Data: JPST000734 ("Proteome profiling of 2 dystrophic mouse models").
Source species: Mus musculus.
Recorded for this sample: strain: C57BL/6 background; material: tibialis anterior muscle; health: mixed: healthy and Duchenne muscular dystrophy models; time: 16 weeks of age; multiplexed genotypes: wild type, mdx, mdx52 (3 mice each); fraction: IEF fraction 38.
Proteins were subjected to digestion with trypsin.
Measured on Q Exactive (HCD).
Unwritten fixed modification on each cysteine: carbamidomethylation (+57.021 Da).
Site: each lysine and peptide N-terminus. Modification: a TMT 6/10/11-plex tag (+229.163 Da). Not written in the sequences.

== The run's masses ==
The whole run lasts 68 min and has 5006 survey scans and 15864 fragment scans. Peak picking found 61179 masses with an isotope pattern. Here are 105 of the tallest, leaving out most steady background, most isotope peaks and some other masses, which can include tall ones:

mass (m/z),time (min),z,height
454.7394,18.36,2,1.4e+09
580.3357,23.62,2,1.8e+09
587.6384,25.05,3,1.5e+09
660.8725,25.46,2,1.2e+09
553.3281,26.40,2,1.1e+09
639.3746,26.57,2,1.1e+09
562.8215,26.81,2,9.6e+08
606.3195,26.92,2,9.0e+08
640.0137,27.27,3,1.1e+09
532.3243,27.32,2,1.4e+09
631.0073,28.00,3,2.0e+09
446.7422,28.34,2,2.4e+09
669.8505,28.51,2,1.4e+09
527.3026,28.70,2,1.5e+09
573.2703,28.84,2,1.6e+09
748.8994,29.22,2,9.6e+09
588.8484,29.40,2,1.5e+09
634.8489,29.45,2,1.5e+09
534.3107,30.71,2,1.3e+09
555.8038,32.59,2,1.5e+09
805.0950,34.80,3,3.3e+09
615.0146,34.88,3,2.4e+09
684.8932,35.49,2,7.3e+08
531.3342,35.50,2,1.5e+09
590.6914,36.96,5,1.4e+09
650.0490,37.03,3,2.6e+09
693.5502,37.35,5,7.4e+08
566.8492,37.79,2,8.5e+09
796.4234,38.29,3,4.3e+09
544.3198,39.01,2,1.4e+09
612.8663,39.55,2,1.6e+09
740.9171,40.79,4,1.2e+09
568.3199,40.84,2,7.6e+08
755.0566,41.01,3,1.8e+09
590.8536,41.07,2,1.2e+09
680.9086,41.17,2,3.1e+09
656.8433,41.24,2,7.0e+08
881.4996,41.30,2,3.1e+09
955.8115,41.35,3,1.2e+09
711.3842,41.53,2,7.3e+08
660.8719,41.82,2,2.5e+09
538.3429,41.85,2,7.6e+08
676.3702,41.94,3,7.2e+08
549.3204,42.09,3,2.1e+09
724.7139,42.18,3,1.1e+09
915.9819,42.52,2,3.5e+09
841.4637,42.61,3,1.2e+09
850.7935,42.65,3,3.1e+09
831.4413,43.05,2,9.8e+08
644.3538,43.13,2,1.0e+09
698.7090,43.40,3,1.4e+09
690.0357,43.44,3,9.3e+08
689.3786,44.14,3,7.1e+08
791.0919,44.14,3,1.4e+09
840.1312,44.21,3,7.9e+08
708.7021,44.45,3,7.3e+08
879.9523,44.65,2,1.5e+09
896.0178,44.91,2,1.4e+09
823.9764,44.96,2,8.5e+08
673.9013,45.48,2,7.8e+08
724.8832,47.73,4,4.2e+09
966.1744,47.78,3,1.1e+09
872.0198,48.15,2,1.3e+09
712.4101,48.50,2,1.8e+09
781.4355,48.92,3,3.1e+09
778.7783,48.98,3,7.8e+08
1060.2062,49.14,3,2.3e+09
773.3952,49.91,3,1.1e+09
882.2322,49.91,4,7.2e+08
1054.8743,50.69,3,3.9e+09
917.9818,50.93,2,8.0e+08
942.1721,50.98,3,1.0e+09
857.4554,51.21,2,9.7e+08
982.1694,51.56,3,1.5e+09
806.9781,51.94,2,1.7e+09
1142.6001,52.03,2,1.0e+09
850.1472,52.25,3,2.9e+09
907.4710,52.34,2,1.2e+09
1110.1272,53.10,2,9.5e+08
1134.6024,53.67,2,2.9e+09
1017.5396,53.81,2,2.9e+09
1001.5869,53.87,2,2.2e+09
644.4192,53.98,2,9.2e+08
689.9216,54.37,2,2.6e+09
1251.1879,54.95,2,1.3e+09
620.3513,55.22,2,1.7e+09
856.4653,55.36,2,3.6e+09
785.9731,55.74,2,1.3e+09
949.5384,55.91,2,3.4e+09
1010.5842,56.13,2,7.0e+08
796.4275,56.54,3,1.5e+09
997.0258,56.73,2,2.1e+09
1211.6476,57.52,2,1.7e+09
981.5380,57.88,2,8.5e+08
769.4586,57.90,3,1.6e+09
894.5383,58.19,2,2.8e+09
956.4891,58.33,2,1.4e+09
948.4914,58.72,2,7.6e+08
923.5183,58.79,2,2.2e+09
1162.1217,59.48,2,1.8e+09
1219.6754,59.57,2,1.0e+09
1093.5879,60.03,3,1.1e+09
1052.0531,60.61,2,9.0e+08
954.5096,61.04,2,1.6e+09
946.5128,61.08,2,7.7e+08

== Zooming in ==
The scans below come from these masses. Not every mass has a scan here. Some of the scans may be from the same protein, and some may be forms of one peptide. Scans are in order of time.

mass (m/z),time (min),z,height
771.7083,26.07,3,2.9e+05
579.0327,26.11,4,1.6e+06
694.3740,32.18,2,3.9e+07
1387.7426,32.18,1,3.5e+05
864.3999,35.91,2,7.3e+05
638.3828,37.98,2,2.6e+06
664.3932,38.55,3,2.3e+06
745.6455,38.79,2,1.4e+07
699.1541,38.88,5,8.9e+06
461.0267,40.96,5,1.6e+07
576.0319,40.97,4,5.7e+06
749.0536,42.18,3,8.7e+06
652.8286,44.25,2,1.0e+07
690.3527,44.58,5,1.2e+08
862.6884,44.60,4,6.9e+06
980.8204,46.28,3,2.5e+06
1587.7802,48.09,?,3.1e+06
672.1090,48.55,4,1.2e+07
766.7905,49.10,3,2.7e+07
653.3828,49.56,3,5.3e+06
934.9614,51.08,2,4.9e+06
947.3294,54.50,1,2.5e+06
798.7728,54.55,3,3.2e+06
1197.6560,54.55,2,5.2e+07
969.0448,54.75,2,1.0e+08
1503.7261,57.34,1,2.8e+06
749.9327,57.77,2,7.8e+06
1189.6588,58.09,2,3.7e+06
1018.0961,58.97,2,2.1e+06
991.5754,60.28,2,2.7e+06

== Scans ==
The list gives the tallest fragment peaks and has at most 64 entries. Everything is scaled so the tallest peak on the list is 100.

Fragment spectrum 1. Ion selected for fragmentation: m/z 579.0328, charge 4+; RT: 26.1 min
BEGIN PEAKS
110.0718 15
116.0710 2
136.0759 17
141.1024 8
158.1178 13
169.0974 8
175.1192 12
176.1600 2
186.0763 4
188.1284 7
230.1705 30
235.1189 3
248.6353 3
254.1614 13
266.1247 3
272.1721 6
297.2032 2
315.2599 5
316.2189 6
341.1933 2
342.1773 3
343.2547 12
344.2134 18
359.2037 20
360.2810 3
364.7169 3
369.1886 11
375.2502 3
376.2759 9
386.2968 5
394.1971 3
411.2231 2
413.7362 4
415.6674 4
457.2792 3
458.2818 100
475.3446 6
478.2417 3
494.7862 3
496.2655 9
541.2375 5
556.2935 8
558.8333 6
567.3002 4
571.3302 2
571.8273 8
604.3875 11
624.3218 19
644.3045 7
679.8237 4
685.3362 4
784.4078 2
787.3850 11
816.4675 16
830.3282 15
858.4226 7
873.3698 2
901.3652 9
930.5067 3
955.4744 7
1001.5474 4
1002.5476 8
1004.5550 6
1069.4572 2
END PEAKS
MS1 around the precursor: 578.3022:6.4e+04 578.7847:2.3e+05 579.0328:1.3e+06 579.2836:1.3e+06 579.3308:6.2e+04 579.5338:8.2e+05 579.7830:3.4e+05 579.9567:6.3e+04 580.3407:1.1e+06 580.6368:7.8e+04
Marked peaks: 175.1192 y1 +R, 359.2037 y3 +PS, 496.2655 y4 +H, 248.6353 y4^2, 567.3002 y5 +A, 624.3218 y6 +G, 787.3850 y7 +Y, 394.1971 y7^2, 858.4226 y8 +A, 955.4744 y9 +P, 478.2417 y9^2, 343.2547 b1 +L, 458.2818 b2 +D, 413.7362 b5^2 +PRN(deam), 644.3045 b10^2, 679.8237 b11^2 +A, 341.1933 y3-18, 342.1773 y3-17, 315.2599 a1, 141.1024 int(AP-28), 169.0974 int(AP), 235.1189 int(HP), 254.1614 int(PR), 266.1247 int(GAH), 369.1886 int(DPR), 541.2375 int(PRN(deam)GD), 110.0718 immonium H, 136.0759 immonium Y, 230.1705 whole tag
Likeliest peptide: LDPRN(deam)GDSSDAPAYGAHPSR
Probability correct: 95%

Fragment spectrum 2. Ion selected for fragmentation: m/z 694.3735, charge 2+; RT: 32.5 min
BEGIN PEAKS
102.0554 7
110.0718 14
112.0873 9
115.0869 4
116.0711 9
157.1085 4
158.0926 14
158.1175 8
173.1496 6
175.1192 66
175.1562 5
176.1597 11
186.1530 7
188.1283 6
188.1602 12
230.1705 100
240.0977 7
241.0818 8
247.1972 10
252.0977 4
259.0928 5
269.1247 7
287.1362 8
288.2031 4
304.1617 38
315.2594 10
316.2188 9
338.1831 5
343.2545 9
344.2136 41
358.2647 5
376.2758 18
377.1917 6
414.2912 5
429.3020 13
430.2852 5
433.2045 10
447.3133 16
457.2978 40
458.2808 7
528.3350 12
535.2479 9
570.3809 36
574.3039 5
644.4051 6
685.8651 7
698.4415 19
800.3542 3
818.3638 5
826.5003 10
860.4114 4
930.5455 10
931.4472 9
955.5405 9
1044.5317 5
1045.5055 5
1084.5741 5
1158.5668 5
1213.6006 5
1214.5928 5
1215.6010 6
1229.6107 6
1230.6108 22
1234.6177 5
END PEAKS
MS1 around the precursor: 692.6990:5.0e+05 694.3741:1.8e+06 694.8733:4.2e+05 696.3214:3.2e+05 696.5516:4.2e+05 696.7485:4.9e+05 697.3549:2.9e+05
Marked peaks: 175.1192 y1 +R, 304.1617 y2 +E, 433.2045 y3 +E, 818.3638 y6 +QQE, 931.4472 y7 +L, 1044.5317 y8 +L, 344.2136 b1 +N, 457.2978 b2 +L, 570.3809 b3 +L, 698.4415 b4 +Q, 826.5003 b5 +Q, 955.5405 b6 +E, 1084.5741 b7 +E, 157.1085 y1-18, 158.0926 y1-17, 287.1362 y2-17, 800.3542 y6-18, 316.2188 a1, 429.3020 a2, 685.8651 parent-17^2, 241.0818 int(EE-18), 259.0928 int(EE), 102.0554 immonium E, 112.0873 immonium R-17, 230.1705 whole tag
Likeliest peptide: NLLQQEEER
Probability correct: 99%

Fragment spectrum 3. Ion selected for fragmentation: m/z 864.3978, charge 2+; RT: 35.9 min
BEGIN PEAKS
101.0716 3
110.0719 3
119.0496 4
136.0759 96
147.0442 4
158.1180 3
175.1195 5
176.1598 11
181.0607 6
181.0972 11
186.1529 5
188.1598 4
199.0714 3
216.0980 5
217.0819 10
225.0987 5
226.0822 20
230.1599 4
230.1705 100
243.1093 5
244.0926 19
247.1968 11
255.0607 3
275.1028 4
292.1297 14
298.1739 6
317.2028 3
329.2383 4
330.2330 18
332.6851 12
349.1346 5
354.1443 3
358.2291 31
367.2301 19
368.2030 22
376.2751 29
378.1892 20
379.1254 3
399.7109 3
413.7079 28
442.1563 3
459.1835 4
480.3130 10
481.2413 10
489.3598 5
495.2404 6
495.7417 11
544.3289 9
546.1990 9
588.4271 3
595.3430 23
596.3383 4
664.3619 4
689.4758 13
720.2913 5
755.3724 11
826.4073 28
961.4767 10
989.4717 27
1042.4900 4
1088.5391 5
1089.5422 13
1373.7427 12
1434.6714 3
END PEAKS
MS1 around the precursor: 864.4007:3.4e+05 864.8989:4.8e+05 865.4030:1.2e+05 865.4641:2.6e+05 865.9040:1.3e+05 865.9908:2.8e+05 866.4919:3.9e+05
Marked peaks: 349.1346 y3 +NES, 367.2301 b1 +H, 480.3130 b2 +I, 595.3430 b3 +D, 755.3724 b4 +C, 826.4073 b5 +A, 989.4717 b6 +Y, 495.2404 b6^2, 1088.5391 b7 +V, 217.0819 y2-18, 459.1835 y4-18, 961.4767 a6, 101.0716 immonium Q, 110.0719 immonium H, 136.0759 immonium Y, 230.1705 whole tag
Likeliest peptide: HIDCAYVYQNES
Probability correct: 99%

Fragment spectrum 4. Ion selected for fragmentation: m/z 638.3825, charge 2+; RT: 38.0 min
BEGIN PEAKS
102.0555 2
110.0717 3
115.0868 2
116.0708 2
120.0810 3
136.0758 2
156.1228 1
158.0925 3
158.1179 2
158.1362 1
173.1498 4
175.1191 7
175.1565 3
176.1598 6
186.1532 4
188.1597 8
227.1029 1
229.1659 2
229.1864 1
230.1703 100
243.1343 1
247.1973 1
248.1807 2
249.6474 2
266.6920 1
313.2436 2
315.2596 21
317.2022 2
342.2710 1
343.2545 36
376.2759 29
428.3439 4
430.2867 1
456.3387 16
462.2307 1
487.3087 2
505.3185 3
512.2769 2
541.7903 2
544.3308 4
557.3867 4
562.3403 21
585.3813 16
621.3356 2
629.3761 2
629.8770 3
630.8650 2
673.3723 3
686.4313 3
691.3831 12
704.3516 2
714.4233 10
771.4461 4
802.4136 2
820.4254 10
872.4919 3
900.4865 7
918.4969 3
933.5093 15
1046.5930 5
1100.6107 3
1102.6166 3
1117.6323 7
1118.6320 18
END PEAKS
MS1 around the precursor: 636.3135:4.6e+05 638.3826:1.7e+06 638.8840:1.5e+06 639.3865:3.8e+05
Marked peaks: 376.2759 y1 +K, 505.3185 y2 +E, 562.3403 y3 +G, 691.3831 y4 +E, 820.4254 y5 +E, 933.5093 y6 +L, 343.2545 b1 +L, 456.3387 b2 +L, 585.3813 b3 +E, 714.4233 b4 +E, 771.4461 b5 +G, 900.4865 b6 +E, 487.3087 y2-18, 544.3308 y3-18, 673.3723 y4-18, 802.4136 y5-18, 315.2596 a1, 428.3439 a2, 557.3867 a3, 686.4313 a4, 872.4919 a6, 629.3761 parent-18^2, 243.1343 int(LE), 102.0555 immonium E, 230.1703 whole tag, 629.8770 parent-18^2 isotope
Likeliest peptide: LLEEGEK
Probability correct: 99%

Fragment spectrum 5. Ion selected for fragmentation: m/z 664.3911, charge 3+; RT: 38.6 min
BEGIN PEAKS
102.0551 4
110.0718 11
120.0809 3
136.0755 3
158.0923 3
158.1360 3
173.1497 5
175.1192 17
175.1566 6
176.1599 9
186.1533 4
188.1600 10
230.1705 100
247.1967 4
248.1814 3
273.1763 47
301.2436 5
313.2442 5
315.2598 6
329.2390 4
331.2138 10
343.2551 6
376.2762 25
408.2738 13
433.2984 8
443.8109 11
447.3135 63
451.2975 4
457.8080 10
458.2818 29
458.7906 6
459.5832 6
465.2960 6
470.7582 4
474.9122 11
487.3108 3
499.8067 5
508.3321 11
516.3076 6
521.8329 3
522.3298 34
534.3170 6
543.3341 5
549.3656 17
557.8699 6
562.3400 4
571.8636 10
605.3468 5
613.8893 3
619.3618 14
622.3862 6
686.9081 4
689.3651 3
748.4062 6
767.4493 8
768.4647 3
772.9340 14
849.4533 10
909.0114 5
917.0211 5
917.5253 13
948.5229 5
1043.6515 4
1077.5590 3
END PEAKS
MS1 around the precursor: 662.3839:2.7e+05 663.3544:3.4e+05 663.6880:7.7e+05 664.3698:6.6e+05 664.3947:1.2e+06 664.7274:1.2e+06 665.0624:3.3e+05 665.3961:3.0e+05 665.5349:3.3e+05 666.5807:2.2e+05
Marked peaks: 376.2762 y1 +K, 447.3135 y2 +A, 562.3400 y3 +D, 619.3618 y4 +G, 748.4062 y5 +E, 849.4533 y6 +T, 948.5229 y7 +V, 1077.5590 y8 +E, 767.4493 y10^2 +KV, 343.2551 b1 +I, 458.2818 b2 +D, 408.2738 b3^2 +K, 457.8080 b4^2 +V, 1043.6515 b5 +E, 522.3298 b5^2, 571.8636 b6^2 +V, 622.3862 b7^2 +T, 686.9081 b8^2 +E, 772.9340 b10^2 +GD, 315.2598 a1, 102.0551 immonium E, 230.1705 whole tag
Likeliest peptide: IDKVEVTEGDAK
Probability correct: 99%

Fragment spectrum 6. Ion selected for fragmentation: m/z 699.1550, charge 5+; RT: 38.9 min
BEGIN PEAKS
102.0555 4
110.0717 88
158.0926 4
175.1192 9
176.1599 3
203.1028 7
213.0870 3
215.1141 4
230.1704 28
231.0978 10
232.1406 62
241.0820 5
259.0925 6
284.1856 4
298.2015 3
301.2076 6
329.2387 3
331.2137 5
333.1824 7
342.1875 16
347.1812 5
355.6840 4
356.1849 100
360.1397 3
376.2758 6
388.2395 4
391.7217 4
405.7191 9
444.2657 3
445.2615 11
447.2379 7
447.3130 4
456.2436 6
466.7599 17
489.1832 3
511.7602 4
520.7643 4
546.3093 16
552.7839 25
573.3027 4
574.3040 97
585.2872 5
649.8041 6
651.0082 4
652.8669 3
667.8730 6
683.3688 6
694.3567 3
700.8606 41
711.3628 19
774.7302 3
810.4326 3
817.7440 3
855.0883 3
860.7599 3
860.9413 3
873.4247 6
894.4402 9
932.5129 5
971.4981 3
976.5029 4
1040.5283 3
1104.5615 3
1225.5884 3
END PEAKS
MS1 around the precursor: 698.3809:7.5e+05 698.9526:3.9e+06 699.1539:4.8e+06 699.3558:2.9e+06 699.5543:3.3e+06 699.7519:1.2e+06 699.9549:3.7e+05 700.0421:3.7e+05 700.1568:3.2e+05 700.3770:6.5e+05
Marked peaks: no ion series assigned
Likeliest peptide: not identified

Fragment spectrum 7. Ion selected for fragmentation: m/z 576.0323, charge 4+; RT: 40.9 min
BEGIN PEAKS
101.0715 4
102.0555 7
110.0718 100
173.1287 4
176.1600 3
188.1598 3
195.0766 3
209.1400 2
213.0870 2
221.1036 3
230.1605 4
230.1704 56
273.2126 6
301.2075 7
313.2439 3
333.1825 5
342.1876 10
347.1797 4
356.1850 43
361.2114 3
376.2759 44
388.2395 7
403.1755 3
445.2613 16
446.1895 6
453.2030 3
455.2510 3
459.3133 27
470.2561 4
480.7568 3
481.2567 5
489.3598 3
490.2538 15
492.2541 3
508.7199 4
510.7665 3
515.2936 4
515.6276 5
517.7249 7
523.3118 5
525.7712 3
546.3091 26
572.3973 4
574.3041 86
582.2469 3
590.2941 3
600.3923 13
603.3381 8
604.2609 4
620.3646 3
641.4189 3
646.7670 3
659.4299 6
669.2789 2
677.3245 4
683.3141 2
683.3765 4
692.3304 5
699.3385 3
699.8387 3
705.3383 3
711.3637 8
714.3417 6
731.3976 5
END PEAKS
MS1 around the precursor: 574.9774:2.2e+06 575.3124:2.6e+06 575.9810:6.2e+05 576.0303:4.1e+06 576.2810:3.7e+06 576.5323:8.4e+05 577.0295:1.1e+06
Marked peaks: 376.2759 y1 +K, 523.3118 y2 +M(ox), 301.2075 b1 +A, 388.2395 b2 +S, 445.2613 b3 +G, 574.3041 b4 +E, 711.3637 b5 +H, 356.1850 b5^2, 604.2609 b9^2, 459.3133 y2-64, 572.3973 y3-64, 659.4299 y4-64, 347.1797 b5-18^2, 273.2126 a1, 546.3091 a4, 102.0555 immonium E, 110.0718 immonium H, 230.1704 whole tag
Likeliest peptide: ASGEHVTEEEIESLM(ox)K with a calcium ion in place of two protons (+37.947 Da) (unlocalised)
Probability correct: 90%

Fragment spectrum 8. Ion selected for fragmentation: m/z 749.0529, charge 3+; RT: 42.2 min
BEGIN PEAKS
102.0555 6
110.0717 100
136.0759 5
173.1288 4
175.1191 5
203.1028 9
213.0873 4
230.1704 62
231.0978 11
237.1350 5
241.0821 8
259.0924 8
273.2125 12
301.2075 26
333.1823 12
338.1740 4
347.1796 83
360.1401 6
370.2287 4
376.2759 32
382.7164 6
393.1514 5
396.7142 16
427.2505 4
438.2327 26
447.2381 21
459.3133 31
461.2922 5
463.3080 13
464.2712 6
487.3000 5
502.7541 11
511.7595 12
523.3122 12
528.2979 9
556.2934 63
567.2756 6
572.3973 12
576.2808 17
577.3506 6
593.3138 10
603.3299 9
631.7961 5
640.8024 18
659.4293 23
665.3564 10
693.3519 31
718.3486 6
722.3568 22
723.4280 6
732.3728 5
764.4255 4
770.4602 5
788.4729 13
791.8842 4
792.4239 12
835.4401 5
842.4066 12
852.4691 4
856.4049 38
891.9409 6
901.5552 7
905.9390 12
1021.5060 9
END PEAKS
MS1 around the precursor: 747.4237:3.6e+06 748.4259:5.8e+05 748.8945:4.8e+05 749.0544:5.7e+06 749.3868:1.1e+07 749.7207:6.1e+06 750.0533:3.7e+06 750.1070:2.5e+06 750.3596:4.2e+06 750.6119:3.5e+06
Against scan 7, this peptide measures about 55.96 Da lighter. Recurring here: that scan's b1, y1 and y2. Shifted by that mass, divided by the ion's charge: scan 7's b9^2 to 576.2808.
Marked peaks: 376.2759 y1 +K, 523.3122 y2 +M(ox), 723.4280 y4 +SL, 852.4691 y5 +E, 301.2075 b1 +A, 370.2287 b2 +S(-h2o), 427.2505 b3 +G, 556.2934 b4 +E, 693.3519 b5 +H, 347.1796 b5^2, 792.4239 b6 +V, 396.7142 b6^2, 447.2381 b7^2 +T, 511.7595 b8^2 +E, 576.2808 b9^2 +E, 640.8024 b10^2 +E, 459.3133 y2-64, 572.3973 y3-64, 659.4293 y4-64, 788.4729 y5-64, 835.4401 y5-17, 901.5552 y6-64, 338.1740 b5-18^2, 438.2327 b7-18^2, 502.7541 b8-18^2, 567.2756 b9-18^2, 631.7961 b10-18^2, 273.2125 a1, 528.2979 a4, 665.3564 a5, 764.4255 a6, 203.1028 int(TE-28), 213.0873 int(TE-18), 231.0978 int(TE), 237.1350 int(HV), 241.0821 int(EE-18), 259.0924 int(EE), 360.1401 int(TEE), 393.1514 int(S(-h2o)GEH), 102.0555 immonium E, 110.0717 immonium H, 230.1704 whole tag
Likeliest peptide: AS(-h2o)GEHVTEEEIESLM(ox)K
Probability correct: 85%

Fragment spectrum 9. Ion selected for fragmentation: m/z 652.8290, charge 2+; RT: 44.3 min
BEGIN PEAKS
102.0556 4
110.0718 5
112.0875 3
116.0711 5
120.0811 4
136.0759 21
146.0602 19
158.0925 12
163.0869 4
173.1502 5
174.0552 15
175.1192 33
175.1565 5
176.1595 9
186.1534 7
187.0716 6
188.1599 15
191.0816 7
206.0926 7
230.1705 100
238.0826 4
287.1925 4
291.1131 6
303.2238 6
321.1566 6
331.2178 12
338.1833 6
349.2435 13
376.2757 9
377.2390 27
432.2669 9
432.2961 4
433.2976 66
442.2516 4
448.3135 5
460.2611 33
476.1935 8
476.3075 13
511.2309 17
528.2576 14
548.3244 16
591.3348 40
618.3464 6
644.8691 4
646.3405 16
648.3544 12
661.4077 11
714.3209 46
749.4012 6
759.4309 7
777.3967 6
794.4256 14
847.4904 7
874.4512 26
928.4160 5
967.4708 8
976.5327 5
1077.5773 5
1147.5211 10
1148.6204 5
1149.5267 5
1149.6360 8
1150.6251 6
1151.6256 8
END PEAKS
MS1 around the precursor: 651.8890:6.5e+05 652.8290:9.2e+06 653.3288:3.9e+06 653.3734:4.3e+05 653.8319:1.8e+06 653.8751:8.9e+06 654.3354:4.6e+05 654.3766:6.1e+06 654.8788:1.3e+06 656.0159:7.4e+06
Marked peaks: 175.1192 y1 +R, 338.1833 y2 +Y, 528.2576 y3 +W(kyn), 714.3209 y5 +GE, 928.4160 y7 +VD, 377.2390 b1 +F, 476.3075 b2 +V, 591.3348 b3 +D, 648.3544 b4 +G, 777.3967 b5 +E, 967.4708 b6 +W(kyn), 158.0925 y1-17, 321.1566 y2-17, 511.2309 y3-17, 349.2435 a1, 448.3135 a2, 749.4012 a5, 102.0556 immonium E, 112.0875 immonium R-17, 120.0811 immonium F, 136.0759 immonium Y, 230.1705 whole tag
Likeliest peptide: FVDGEW(kyn)YR
Probability correct: 90%

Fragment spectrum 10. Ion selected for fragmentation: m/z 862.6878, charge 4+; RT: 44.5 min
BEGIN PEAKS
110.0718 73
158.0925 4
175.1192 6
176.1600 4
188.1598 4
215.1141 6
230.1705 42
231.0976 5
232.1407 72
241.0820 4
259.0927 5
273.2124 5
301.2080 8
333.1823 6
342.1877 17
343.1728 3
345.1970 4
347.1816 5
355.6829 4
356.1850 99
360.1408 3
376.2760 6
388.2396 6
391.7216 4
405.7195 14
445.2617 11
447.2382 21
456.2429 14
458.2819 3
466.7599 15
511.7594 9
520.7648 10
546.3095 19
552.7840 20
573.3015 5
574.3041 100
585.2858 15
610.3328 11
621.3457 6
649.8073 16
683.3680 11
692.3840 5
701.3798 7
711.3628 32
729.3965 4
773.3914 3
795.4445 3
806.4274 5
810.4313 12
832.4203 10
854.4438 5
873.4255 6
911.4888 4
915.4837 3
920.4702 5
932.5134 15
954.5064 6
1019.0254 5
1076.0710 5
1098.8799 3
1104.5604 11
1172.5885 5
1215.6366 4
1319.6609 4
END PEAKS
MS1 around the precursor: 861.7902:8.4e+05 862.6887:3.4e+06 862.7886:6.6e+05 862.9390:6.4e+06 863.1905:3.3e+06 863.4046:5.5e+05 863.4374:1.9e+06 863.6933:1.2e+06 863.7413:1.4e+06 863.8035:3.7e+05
Against scan 7, the neutral mass is about 1146.62 Da heavier. Recurring here: scan 7's b1, b2, b3, b4, b5 and b5^2.
Marked peaks: 175.1192 y1 +R, 232.1407 y2 +G, 932.5134 y6, 466.7599 y6^2, 1104.5604 y8 +GD, 552.7840 y8^2, 854.4438 y11^2 +MKD, 954.5064 y13^2 +SL, 1019.0254 y14^2 +E, 1319.6609 y19^2, 301.2080 b1 +A, 388.2396 b2 +S, 445.2617 b3 +G, 574.3041 b4 +E, 711.3628 b5 +H, 356.1850 b5^2, 810.4313 b6 +V, 405.7195 b6^2, 456.2429 b7^2 +T, 520.7648 b8^2 +E, 585.2858 b9^2 +E, 649.8073 b10^2 +E, 1172.5885 b17^2, 158.0925 y1-17, 215.1141 y2-17, 915.4837 y6-17, 347.1816 b5-18^2, 447.2382 b7-18^2, 511.7594 b8-18^2, 273.2124 a1, 546.3095 a4, 683.3680 a5, 231.0976 int(TE), 241.0820 int(EE-18), 259.0927 int(EE), 360.1408 int(TEE), 701.3798 int(DKNN), 110.0718 immonium H, 230.1705 whole tag
Likeliest peptide: ASGEHVTEEEIESLMKDGDKNNDGR
Probability correct: 99%

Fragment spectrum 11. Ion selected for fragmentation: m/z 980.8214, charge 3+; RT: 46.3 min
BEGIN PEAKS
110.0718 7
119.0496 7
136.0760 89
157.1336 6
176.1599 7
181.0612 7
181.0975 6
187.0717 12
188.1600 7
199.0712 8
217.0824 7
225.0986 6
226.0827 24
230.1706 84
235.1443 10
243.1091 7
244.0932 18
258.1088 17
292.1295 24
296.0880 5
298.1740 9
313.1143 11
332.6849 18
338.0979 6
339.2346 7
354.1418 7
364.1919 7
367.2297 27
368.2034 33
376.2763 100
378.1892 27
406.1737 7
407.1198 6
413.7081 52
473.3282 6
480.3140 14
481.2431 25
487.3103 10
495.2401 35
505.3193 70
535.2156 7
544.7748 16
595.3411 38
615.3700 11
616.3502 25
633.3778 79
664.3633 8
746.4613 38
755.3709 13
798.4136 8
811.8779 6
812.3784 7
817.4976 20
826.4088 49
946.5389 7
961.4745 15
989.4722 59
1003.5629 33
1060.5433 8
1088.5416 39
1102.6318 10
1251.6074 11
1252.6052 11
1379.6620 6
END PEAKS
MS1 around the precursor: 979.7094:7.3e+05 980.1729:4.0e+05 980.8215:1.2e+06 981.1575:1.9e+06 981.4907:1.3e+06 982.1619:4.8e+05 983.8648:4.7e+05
Compared with scan 3, the neutral mass is about 1212.66 Da heavier. Recurring here: scan 3's b1, b2, b3, b4, b5, b6, b6^2 and b7.
Marked peaks: 376.2763 y1 +K, 505.3193 y2 +E, 633.3778 y3 +Q, 746.4613 y4 +I, 817.4976 y5 +A, 946.5389 y6 +E, 1003.5629 y7 +G, 1102.6318 y8 +V, 367.2297 b1 +H, 480.3140 b2 +I, 595.3411 b3 +D, 298.1740 b3^2, 755.3709 b4 +C, 378.1892 b4^2, 826.4088 b5 +A, 413.7081 b5^2, 989.4722 b6 +Y, 495.2401 b6^2, 1088.5416 b7 +V, 544.7748 b7^2, 1251.6074 b8 +Y, 1379.6620 b9 +Q, 811.8779 b11^2 +NE, 487.3103 y2-18, 615.3700 y3-18, 339.2346 a1, 798.4136 a5, 961.4745 a6, 1060.5433 a7, 187.0717 int(GE), 199.0712 int(ES-18), 217.0824 int(ES), 226.0827 int(NE-18), 243.1091 int(QN), 244.0932 int(NE), 258.1088 int(QE), 292.1295 int(YQ), 406.1737 int(YQN), 535.2156 int(YQNE), 110.0718 immonium H, 136.0760 immonium Y, 230.1706 whole tag, 812.3784 b11^2 isotope, 1252.6052 b8 isotope
Likeliest peptide: HIDCAYVYQNESEVGEAIQEK
Probability correct: 98%

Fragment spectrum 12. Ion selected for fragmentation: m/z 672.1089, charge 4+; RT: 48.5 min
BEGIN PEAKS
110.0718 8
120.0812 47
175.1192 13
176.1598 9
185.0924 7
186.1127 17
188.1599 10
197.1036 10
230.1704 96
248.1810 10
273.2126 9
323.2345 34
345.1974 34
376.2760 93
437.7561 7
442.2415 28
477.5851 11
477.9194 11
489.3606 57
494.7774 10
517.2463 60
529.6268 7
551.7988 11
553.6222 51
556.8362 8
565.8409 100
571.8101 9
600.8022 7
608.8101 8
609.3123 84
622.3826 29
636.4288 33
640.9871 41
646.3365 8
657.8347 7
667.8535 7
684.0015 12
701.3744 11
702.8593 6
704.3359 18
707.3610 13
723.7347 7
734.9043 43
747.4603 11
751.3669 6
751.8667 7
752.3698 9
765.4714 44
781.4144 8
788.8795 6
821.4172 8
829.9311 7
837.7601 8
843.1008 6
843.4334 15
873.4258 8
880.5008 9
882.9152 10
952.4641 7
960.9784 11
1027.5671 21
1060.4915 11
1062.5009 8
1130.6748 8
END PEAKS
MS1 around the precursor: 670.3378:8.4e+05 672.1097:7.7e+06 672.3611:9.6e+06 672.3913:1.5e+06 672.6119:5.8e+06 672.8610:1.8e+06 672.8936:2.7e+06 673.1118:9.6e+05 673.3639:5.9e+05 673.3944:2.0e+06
Marked peaks: 376.2760 y1 +K, 489.3606 y2 +L, 636.4288 y3 +F, 765.4714 y4 +E, 880.5008 y5 +D, 1027.5671 y6 +F, 734.9043 y10^2, 723.7347 y14^3, 345.1974 b1 +D, 517.2463 b3 +GD, 437.7561 b4^2 +K, 494.7774 b5^2 +N, 551.7988 b6^2 +N, 609.3123 b7^2 +D, 477.5851 b9^3 +GR, 829.9311 b11^2 +ID, 553.6222 b11^3, 960.9784 b13^2 +FD, 640.9871 b13^3, 684.0015 b14^3 +E, 747.4603 y4-18, 600.8022 b7-17^2, 707.3610 b9-17^2, 821.4172 b11-17^2, 952.4641 b13-17^2, 667.8535 parent-17^4, 442.2415 int(DGRI), 701.3744 int(DKNN), 120.0812 immonium F, 230.1704 whole tag, 477.9194 b9^3 isotope
Likeliest peptide: DGDKNNDGRIDFDEFLK
Probability correct: 99%

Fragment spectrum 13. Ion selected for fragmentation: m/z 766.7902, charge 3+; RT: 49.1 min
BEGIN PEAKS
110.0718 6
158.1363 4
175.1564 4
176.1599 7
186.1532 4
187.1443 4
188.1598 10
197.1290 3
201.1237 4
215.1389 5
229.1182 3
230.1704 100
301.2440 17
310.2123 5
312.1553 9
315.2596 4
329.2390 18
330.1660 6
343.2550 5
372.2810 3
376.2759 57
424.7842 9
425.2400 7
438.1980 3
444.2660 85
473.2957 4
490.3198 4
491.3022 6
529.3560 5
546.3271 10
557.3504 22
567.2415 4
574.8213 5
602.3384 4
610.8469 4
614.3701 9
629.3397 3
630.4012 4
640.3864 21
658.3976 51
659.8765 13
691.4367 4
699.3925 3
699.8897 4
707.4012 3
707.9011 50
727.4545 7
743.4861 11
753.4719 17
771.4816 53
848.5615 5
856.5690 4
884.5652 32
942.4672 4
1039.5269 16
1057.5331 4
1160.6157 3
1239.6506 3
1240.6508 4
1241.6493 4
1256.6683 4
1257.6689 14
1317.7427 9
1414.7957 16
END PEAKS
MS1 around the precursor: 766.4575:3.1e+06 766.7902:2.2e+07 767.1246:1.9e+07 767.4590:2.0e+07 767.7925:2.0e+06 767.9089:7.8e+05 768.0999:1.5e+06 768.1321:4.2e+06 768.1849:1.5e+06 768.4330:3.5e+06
Marked peaks: 376.2759 y1 +K, 491.3022 y2 +D, 848.5615 y3 +K, 424.7842 y3^2, 546.3271 y5^2 +NE, 610.8469 y6^2 +E, 1317.7427 y7 +P, 1414.7957 y8 +P, 707.9011 y8^2, 329.2390 b1 +V, 444.2660 b2 +D, 557.3504 b3 +I, 658.3976 b4 +T, 771.4816 b5 +L, 884.5652 b6 +L, 473.2957 y2-18, 602.3384 y6-17^2, 699.3925 y8-17^2, 640.3864 b4-18, 753.4719 b5-18, 301.2440 a1, 529.3560 a3, 630.4012 a4, 743.4861 a5, 856.5690 a6, 187.1443 int(IT-28), 197.1290 int(IT-18), 201.1237 int(DI-28), 215.1389 int(IT), 229.1182 int(DI), 312.1553 int(DIT-18), 330.1660 int(DIT), 438.1980 int(PPEN), 567.2415 int(PPENE), 942.4672 int(PENEKD), 230.1704 whole tag, 699.8897 y8-17^2 isotope
Likeliest peptide: VDITLLPPENEKDK
Probability correct: 99%

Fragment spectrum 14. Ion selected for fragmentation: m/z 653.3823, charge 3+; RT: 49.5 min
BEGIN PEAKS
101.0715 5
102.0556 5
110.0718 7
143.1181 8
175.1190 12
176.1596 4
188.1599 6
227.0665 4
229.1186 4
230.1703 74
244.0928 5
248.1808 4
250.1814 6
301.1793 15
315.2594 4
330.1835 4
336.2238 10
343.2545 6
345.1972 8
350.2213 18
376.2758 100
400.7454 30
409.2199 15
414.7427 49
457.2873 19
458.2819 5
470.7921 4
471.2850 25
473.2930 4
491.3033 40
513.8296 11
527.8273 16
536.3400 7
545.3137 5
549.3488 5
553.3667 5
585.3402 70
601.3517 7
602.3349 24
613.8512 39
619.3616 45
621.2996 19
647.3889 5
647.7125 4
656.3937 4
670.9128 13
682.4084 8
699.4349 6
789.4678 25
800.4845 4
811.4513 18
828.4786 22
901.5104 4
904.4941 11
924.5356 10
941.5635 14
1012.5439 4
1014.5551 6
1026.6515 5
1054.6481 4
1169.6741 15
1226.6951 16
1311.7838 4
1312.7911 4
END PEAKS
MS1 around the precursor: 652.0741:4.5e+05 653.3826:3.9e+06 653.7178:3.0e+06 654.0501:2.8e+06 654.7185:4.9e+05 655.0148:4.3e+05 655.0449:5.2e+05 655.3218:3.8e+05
Marked peaks: 376.2758 y1 +K, 491.3033 y2 +D, 619.3616 y3 +Q, 789.4678 y5 +GI, 904.4941 y6 +D, 343.2545 b1 +I, 250.1814 b2^2 +R, 699.4349 b4 +AE, 350.2213 b4^2, 828.4786 b5 +E, 414.7427 b5^2, 941.5635 b6 +L, 471.2850 b6^2, 1054.6481 b7 +L, 527.8273 b7^2, 1169.6741 b8 +D, 585.3402 b8^2, 1226.6951 b9 +G, 613.8512 b9^2, 473.2930 y2-18, 601.3517 y3-18, 602.3349 y3-17, 301.1793 y3-18^2, 553.3667 b3-17, 682.4084 b4-17, 811.4513 b5-17, 924.5356 b6-17, 315.2594 a1, 800.4845 a5, 1026.6515 a7, 647.7125 parent-17^3, 229.1186 int(LD), 244.0928 int(QD), 101.0715 immonium Q, 102.0556 immonium E, 230.1703 whole tag
Likeliest peptide: IRAEELLDGIQDK
Probability correct: 99%

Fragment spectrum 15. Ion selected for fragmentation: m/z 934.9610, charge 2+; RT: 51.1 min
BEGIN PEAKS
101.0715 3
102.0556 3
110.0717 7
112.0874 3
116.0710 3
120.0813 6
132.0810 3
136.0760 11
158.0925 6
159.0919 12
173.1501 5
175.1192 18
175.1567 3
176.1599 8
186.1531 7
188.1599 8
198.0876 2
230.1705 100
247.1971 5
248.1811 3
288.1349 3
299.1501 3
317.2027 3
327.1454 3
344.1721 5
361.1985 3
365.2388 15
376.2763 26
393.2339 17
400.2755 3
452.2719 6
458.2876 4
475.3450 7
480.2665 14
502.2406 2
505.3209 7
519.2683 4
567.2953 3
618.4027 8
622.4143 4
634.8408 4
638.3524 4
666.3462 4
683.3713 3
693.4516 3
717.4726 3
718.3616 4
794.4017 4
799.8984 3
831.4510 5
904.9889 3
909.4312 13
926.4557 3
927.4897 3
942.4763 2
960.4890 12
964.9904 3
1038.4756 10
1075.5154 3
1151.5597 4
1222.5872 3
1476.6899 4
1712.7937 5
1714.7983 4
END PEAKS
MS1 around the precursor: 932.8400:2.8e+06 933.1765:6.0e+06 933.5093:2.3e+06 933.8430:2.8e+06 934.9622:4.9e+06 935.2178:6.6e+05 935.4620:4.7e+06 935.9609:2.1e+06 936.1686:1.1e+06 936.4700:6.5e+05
Marked peaks: 175.1192 y1 +R, 361.1985 y2 +W, 519.2683 y4 +GT, 718.3616 y6 +AQ, 831.4510 y7 +I, 960.4890 y8 +E, 1075.5154 y9 +D, 1476.6899 y12 +SWQ, 393.2339 b1 +Y, 480.2665 b2 +S, 666.3462 b3 +W, 794.4017 b4 +Q, 909.4312 b5 +D, 1038.4756 b6 +E, 1151.5597 b7 +I, 1222.5872 b8 +A, 158.0925 y1-17, 344.1721 y2-17, 502.2406 y4-17, 942.4763 y8-18, 365.2388 a1, 452.2719 a2, 638.3524 a3, 926.4557 parent-17^2, 288.1349 int(TW), 101.0715 immonium Q, 102.0556 immonium E, 112.0874 immonium R-17, 136.0760 immonium Y, 159.0919 immonium W, 230.1705 whole tag
Likeliest peptide: YSWQDEIAQGTWR
Probability correct: 99%

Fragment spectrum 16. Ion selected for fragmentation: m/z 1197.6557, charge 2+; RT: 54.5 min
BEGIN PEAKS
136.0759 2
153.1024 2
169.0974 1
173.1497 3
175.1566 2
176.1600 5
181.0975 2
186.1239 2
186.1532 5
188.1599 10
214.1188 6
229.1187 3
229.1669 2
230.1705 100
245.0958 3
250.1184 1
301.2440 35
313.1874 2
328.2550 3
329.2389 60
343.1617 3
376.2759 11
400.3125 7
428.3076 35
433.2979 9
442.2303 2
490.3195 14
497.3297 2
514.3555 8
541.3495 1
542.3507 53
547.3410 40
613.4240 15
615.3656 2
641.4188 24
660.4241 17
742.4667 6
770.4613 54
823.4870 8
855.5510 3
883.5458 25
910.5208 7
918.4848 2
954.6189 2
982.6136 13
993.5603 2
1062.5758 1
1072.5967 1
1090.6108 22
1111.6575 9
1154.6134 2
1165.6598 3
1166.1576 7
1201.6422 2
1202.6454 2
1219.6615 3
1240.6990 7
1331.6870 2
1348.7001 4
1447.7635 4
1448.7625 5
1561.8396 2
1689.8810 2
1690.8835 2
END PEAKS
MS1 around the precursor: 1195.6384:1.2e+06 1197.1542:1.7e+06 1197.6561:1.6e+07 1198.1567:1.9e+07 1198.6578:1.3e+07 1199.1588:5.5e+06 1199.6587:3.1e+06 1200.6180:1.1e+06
Marked peaks: 376.2759 y1 +K, 433.2979 y2 +G, 490.3195 y3 +G, 547.3410 y4 +G, 660.4241 y5 +I, 823.4870 y6 +Y, 910.5208 y7 +S, 1154.6134 y9 +PM(ox), 329.2389 b1 +V, 428.3076 b2 +V, 542.3507 b3 +N, 641.4188 b4 +V, 770.4613 b5 +E, 883.5458 b6 +I, 982.6136 b7 +V, 1111.6575 b8 +E, 1240.6990 b9 +E, 993.5603 y8-64, 1090.6108 y9-64, 1348.7001 y11-64, 1447.7635 y12-64, 1689.8810 y14-64, 301.2440 a1, 400.3125 a2, 514.3555 a3, 613.4240 a4, 742.4667 a5, 855.5510 a6, 954.6189 a7, 1165.6598 parent-64^2, 186.1239 int(VN-28), 214.1188 int(VN), 229.1187 int(VE), 245.0958 int(PM(ox)), 313.1874 int(VNV), 343.1617 int(NVE), 442.2303 int(VNVE), 136.0759 immonium Y, 230.1705 whole tag, 1166.1576 parent-64^2 isotope, 1448.7625 y12-64 isotope, 1690.8835 y14-64 isotope
Likeliest peptide: VVNVEIVEEPM(ox)SYIGGGK
Probability correct: 99%

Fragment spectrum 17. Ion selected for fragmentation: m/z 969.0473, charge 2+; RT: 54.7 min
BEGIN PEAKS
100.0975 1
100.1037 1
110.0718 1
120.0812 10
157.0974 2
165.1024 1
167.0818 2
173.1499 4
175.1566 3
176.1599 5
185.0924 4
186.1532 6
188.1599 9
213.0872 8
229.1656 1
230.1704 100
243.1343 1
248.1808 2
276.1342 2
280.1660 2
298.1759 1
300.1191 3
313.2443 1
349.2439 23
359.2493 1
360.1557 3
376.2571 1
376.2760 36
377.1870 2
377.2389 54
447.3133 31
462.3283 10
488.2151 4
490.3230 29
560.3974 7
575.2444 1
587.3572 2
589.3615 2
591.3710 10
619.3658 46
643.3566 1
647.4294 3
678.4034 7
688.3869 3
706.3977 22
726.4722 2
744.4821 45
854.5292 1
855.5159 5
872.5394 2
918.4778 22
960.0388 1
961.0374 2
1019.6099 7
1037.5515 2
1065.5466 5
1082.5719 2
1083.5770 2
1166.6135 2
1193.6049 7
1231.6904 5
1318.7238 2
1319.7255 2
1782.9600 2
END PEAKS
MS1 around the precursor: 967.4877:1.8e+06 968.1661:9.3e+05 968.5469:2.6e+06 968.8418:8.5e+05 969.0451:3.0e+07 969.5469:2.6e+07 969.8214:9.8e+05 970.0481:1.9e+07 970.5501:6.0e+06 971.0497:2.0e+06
Marked peaks: 376.2760 y1 +K, 447.3133 y2 +A, 560.3974 y3 +I, 647.4294 y4 +S, 744.4821 y5 +P, 872.5394 y6 +Q, 1019.6099 y7 +F, 1231.6904 y9 +PD, 1318.7238 y10 +S, 377.2389 b1 +F, 490.3230 b2 +L, 619.3658 b3 +E, 706.3977 b4 +S, 918.4778 b6 +PD, 1065.5466 b7 +F, 1193.6049 b8 +Q, 359.2493 y1-17, 726.4722 y5-18, 854.5292 y6-18, 855.5159 y6-17, 688.3869 b4-18, 349.2439 a1, 462.3283 a2, 591.3710 a3, 678.4034 a4, 1037.5515 a7, 960.0388 parent-18^2, 157.0974 int(SP-28), 167.0818 int(SP-18), 185.0924 int(SP), 213.0872 int(PD), 243.1343 int(LE), 276.1342 int(FQ), 280.1660 int(PSI-18), 298.1759 int(PSI), 300.1191 int(SPD), 360.1557 int(PDF), 488.2151 int(PDFQ), 120.0812 immonium F, 230.1704 whole tag, 1319.7255 y10 isotope
Likeliest peptide: FLESPDFQPSIAK
Probability correct: 99%

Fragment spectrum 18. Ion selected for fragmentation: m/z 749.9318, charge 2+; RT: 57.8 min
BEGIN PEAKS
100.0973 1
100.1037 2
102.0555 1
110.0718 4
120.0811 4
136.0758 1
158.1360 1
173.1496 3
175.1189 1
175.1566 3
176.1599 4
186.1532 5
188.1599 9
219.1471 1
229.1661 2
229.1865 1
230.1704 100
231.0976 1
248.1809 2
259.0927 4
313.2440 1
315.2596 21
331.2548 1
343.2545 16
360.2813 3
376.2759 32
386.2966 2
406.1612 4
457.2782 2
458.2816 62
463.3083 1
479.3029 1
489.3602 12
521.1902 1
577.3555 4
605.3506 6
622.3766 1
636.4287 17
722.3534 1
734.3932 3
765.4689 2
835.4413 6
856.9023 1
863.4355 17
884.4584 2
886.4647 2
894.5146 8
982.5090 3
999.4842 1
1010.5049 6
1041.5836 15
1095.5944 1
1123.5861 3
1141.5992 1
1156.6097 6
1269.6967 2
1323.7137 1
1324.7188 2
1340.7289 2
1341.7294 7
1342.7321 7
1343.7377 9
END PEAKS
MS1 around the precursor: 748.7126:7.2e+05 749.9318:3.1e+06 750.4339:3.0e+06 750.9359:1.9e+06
Marked peaks: no ion series assigned
Likeliest peptide: unknown

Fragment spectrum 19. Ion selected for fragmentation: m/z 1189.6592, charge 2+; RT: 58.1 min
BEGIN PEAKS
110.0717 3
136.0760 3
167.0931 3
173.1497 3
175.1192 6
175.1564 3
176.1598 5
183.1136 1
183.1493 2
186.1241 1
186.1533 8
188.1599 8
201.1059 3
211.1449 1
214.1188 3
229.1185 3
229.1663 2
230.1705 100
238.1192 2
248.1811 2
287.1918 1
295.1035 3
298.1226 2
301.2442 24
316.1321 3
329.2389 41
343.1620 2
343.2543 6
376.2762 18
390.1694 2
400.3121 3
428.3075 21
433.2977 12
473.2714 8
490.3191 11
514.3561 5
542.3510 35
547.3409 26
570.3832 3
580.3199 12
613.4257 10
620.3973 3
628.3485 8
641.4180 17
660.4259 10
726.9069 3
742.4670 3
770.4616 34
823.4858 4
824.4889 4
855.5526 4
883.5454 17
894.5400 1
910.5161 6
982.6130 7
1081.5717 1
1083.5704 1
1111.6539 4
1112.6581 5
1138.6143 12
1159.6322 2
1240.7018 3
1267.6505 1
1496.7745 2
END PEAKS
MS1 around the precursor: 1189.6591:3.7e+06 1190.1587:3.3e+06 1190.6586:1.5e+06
Against scan 16, this peptide measures about 15.99 Da lighter. Recurring here: scan 16's b9, y1, y2, y3, y4, y5, y6 and y7. Moved by the same mass: that scan's y9 to 1138.6143.
Marked peaks: 376.2762 y1 +K, 433.2977 y2 +G, 490.3191 y3 +G, 547.3409 y4 +G, 660.4259 y5 +I, 823.4858 y6 +Y, 910.5161 y7 +S, 1138.6143 y9 +PM, 1267.6505 y10 +E, 329.2389 b1 +V, 428.3075 b2 +V, 542.3510 b3 +N, 641.4180 b4 +V, 770.4616 b5 +E, 883.5454 b6 +I, 982.6130 b7 +V, 1111.6539 b8 +E, 1240.7018 b9 +E, 301.2442 a1, 400.3121 a2, 514.3561 a3, 613.4257 a4, 742.4670 a5, 855.5526 a6, 186.1241 int(VN-28), 214.1188 int(VN), 229.1185 int(VE), 298.1226 int(PMS-18), 316.1321 int(PMS), 343.1620 int(NVE), 136.0760 immonium Y, 230.1705 whole tag
Likeliest peptide: VVNVEIVEEPMSYIGGGK
Probability correct: 99%

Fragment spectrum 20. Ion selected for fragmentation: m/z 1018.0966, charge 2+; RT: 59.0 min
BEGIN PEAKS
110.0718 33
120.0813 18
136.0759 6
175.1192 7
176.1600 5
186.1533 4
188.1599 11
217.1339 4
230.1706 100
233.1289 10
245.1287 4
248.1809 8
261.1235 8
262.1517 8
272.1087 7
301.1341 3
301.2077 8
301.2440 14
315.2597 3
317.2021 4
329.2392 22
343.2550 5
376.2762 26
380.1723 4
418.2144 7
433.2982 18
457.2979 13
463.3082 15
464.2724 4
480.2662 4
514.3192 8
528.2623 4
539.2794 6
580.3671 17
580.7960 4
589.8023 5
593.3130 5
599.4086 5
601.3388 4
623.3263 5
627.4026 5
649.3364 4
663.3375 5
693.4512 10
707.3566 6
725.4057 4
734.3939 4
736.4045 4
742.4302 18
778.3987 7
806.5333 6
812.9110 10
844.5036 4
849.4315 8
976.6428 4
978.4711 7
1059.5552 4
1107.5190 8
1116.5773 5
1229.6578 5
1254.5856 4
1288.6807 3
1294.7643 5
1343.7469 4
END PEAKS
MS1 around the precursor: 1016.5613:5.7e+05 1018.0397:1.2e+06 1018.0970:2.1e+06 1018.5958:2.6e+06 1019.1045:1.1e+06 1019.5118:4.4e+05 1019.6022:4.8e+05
Marked peaks: 376.2762 y1 +K, 433.2982 y2 +G, 580.3671 y3 +F, 693.4512 y4 +L, 806.5333 y5 +L, 976.6428 y7 +GL, 329.2392 b1 +V, 457.2979 b2 +Q, 514.3192 b3 +G, 627.4026 b4 +L, 742.4302 b5 +D, 1059.5552 b8 +TSE, 1116.5773 b9 +G, 1229.6578 b10 +L, 725.4057 b5-17, 301.2440 a1, 599.4086 a4, 120.0813 immonium F, 230.1706 whole tag
Likeliest peptide: VQGLDTSEGLLLFGK
Probability correct: 99%

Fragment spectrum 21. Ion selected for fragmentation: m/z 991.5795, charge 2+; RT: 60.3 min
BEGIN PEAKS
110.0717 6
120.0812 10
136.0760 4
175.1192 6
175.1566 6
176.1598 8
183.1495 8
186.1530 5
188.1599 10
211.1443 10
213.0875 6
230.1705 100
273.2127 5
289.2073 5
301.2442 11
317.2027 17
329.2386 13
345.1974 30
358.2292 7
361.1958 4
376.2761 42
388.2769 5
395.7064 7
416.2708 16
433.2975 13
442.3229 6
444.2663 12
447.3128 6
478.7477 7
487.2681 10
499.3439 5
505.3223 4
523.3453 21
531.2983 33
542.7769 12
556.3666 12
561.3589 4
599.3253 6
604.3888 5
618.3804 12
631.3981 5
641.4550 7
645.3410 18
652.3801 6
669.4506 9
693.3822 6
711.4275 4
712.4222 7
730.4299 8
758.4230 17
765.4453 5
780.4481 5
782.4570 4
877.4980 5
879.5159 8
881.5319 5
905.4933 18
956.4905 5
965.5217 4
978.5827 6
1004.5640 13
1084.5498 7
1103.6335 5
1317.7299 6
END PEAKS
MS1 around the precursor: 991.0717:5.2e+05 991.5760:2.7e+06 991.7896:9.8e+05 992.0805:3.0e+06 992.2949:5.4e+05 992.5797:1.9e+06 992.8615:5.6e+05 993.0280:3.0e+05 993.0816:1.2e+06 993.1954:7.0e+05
Marked peaks: 376.2761 y1 +K, 523.3453 y2 +F, 780.4481 y4 +QE, 879.5159 y5 +V, 978.5827 y6 +V, 317.2027 b1 +S, 416.2708 b2 +V, 531.2983 b3 +D, 645.3410 b4 +N, 758.4230 b5 +L, 905.4933 b6 +F, 1004.5640 b7 +V, 1103.6335 b8 +V, 289.2073 a1, 388.2769 a2, 730.4299 a5, 877.4980 a6, 120.0812 immonium F, 230.1705 whole tag
Likeliest peptide: SVDNLFVVVQEFK
Probability correct: 90%

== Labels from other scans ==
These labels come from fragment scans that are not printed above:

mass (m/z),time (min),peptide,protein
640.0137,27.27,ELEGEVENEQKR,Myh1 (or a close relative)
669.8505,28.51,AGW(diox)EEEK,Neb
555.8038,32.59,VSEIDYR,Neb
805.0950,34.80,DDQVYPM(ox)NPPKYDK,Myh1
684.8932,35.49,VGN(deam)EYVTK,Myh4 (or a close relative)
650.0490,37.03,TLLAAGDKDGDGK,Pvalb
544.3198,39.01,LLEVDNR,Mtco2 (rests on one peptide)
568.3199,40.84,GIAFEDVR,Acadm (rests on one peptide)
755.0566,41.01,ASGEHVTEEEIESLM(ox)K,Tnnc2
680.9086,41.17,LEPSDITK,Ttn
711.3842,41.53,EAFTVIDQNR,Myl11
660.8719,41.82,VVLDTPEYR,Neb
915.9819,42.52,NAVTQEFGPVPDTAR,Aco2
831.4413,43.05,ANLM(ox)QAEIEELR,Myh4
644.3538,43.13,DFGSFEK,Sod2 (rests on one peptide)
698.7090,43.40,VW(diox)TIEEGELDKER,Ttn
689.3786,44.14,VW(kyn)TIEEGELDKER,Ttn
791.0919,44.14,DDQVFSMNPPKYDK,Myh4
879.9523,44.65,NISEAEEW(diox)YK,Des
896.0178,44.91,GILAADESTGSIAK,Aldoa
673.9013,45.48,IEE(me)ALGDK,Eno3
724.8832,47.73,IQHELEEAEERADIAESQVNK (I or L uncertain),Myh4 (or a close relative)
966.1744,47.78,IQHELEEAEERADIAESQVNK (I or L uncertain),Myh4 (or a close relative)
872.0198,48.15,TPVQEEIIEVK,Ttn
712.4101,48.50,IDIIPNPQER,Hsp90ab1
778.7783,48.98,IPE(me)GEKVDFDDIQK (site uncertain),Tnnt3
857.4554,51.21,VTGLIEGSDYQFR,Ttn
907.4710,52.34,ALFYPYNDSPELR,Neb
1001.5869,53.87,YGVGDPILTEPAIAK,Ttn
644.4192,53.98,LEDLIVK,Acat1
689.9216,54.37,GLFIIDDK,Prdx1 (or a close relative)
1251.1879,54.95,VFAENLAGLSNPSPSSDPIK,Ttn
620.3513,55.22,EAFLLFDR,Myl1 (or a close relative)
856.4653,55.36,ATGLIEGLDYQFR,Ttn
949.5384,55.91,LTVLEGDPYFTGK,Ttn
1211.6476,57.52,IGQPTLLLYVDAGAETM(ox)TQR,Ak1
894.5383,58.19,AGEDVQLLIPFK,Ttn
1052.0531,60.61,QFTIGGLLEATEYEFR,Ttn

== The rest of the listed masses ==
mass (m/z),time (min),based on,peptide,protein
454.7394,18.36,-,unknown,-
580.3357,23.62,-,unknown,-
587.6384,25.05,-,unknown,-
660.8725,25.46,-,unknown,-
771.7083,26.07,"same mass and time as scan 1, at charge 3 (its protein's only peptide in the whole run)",LDPRN(deam)GDSSDAPAYGAHPSR,Tor1aip1 (rests on one peptide)
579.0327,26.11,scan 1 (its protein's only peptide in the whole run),LDPRN(deam)GDSSDAPAYGAHPSR,Tor1aip1 (rests on one peptide)
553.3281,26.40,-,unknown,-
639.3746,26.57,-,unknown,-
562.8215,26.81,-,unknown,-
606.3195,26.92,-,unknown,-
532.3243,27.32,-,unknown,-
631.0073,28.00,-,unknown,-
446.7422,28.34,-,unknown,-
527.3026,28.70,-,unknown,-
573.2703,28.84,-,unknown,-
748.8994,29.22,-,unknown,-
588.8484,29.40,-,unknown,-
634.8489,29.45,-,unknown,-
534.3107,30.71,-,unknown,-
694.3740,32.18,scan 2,NLLQQEEER,Map4
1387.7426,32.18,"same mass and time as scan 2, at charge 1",NLLQQEEER,Map4
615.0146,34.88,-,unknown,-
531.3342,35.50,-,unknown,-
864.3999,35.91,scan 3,HIDCAYVYQNES,Akr1b10
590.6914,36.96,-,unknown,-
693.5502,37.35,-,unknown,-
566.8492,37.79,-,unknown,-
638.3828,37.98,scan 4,LLEEGEK,Wdfy3
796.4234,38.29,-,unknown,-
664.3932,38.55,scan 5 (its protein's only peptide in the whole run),IDKVEVTEGDAK,Phf3 (rests on one peptide)
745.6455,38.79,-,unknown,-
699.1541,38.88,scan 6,unknown,-
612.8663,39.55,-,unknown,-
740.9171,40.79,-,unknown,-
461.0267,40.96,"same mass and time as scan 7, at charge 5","ASGEHVTEEEIESLM(ox)K, carrying a calcium ion in place of two protons (+37.947 Da) at an undetermined site",Tnnc2
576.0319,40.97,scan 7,"ASGEHVTEEEIESLM(ox)K and a calcium ion in place of two protons (+37.947 Da), position not fixed by the fragments",Tnnc2
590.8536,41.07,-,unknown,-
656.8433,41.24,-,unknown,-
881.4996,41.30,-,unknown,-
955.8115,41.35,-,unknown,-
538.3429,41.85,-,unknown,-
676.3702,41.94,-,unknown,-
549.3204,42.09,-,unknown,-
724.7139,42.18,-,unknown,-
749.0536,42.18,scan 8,AS(-h2o)GEHVTEEEIESLM(ox)K,Tnnc2
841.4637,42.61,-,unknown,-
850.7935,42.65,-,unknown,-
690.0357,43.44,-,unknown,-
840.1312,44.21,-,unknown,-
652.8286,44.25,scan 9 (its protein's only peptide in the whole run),FVDGEW(kyn)YR,Snd1 (rests on one peptide)
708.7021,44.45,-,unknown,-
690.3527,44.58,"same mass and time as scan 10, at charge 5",ASGEHVTEEEIESLMKDGDKNNDGR,Tnnc2
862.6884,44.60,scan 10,ASGEHVTEEEIESLMKDGDKNNDGR,Tnnc2
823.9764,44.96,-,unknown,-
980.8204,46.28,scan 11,HIDCAYVYQNESEVGEAIQEK,Akr1b10
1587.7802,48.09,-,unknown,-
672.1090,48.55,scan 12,DGDKNNDGRIDFDEFLK,Tnnc2
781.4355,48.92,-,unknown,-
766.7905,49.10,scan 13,VDITLLPPENEKDK,Map4
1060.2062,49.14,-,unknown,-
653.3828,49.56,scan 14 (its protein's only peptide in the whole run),IRAEELLDGIQDK,Npl (rests on one peptide)
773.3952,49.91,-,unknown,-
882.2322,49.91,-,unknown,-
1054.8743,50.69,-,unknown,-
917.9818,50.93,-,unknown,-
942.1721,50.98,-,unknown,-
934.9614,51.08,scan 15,YSWQDEIAQGTWR,Synm
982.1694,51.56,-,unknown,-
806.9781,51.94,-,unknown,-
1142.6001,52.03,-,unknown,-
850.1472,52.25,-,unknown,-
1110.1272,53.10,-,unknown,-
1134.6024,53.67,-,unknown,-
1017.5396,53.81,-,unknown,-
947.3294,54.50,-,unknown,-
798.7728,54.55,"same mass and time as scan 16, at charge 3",VVNVEIVEEPM(ox)SYIGGGK,Synm
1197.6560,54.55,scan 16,VVNVEIVEEPM(ox)SYIGGGK,Synm
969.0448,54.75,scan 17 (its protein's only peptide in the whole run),FLESPDFQPSIAK,Ppp2r5a (rests on one peptide)
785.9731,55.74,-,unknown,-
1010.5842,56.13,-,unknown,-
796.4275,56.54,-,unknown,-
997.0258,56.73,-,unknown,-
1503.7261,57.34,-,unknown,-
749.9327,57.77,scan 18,unknown,-
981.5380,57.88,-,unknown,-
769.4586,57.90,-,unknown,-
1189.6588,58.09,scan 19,VVNVEIVEEPMSYIGGGK,Synm
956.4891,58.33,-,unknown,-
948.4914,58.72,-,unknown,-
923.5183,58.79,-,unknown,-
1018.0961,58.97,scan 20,VQGLDTSEGLLLFGK,Wdfy3
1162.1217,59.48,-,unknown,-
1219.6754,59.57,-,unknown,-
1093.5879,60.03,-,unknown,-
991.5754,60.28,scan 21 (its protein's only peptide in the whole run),SVDNLFVVVQEFK,Thumpd3 (rests on one peptide)
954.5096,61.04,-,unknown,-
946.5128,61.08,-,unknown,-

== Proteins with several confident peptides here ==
- Scans 2 and 13: 2 peptides of Microtubule-associated protein (Map4, A0A0G2JFH2). These scans cover residues 240-248 and 971-984 of its 1441 residues.
- Scans 3 and 11: 2 peptides of aldose reductase (Akr1b10, Q8BIV6). These scans cover residues 42-62 of its 316 residues.
- Scans 4 and 20: 2 peptides of WD repeat and FYVE domain-containing protein 3 (Wdfy3, Q6VNB8). These scans cover residues 2511-2517 and 2527-2541 of its 3508 residues.
- Scans 7, 8, 10 and 12: 3 peptides of Troponin C, skeletal muscle (Tnnc2, P20801). These scans cover residues 122-154 of its 160 residues.
- Scans 15, 16 and 19: 2 peptides of Synemin (Synm, Q70IV5). These scans cover residues 745-762 and 864-876 of its 1561 residues.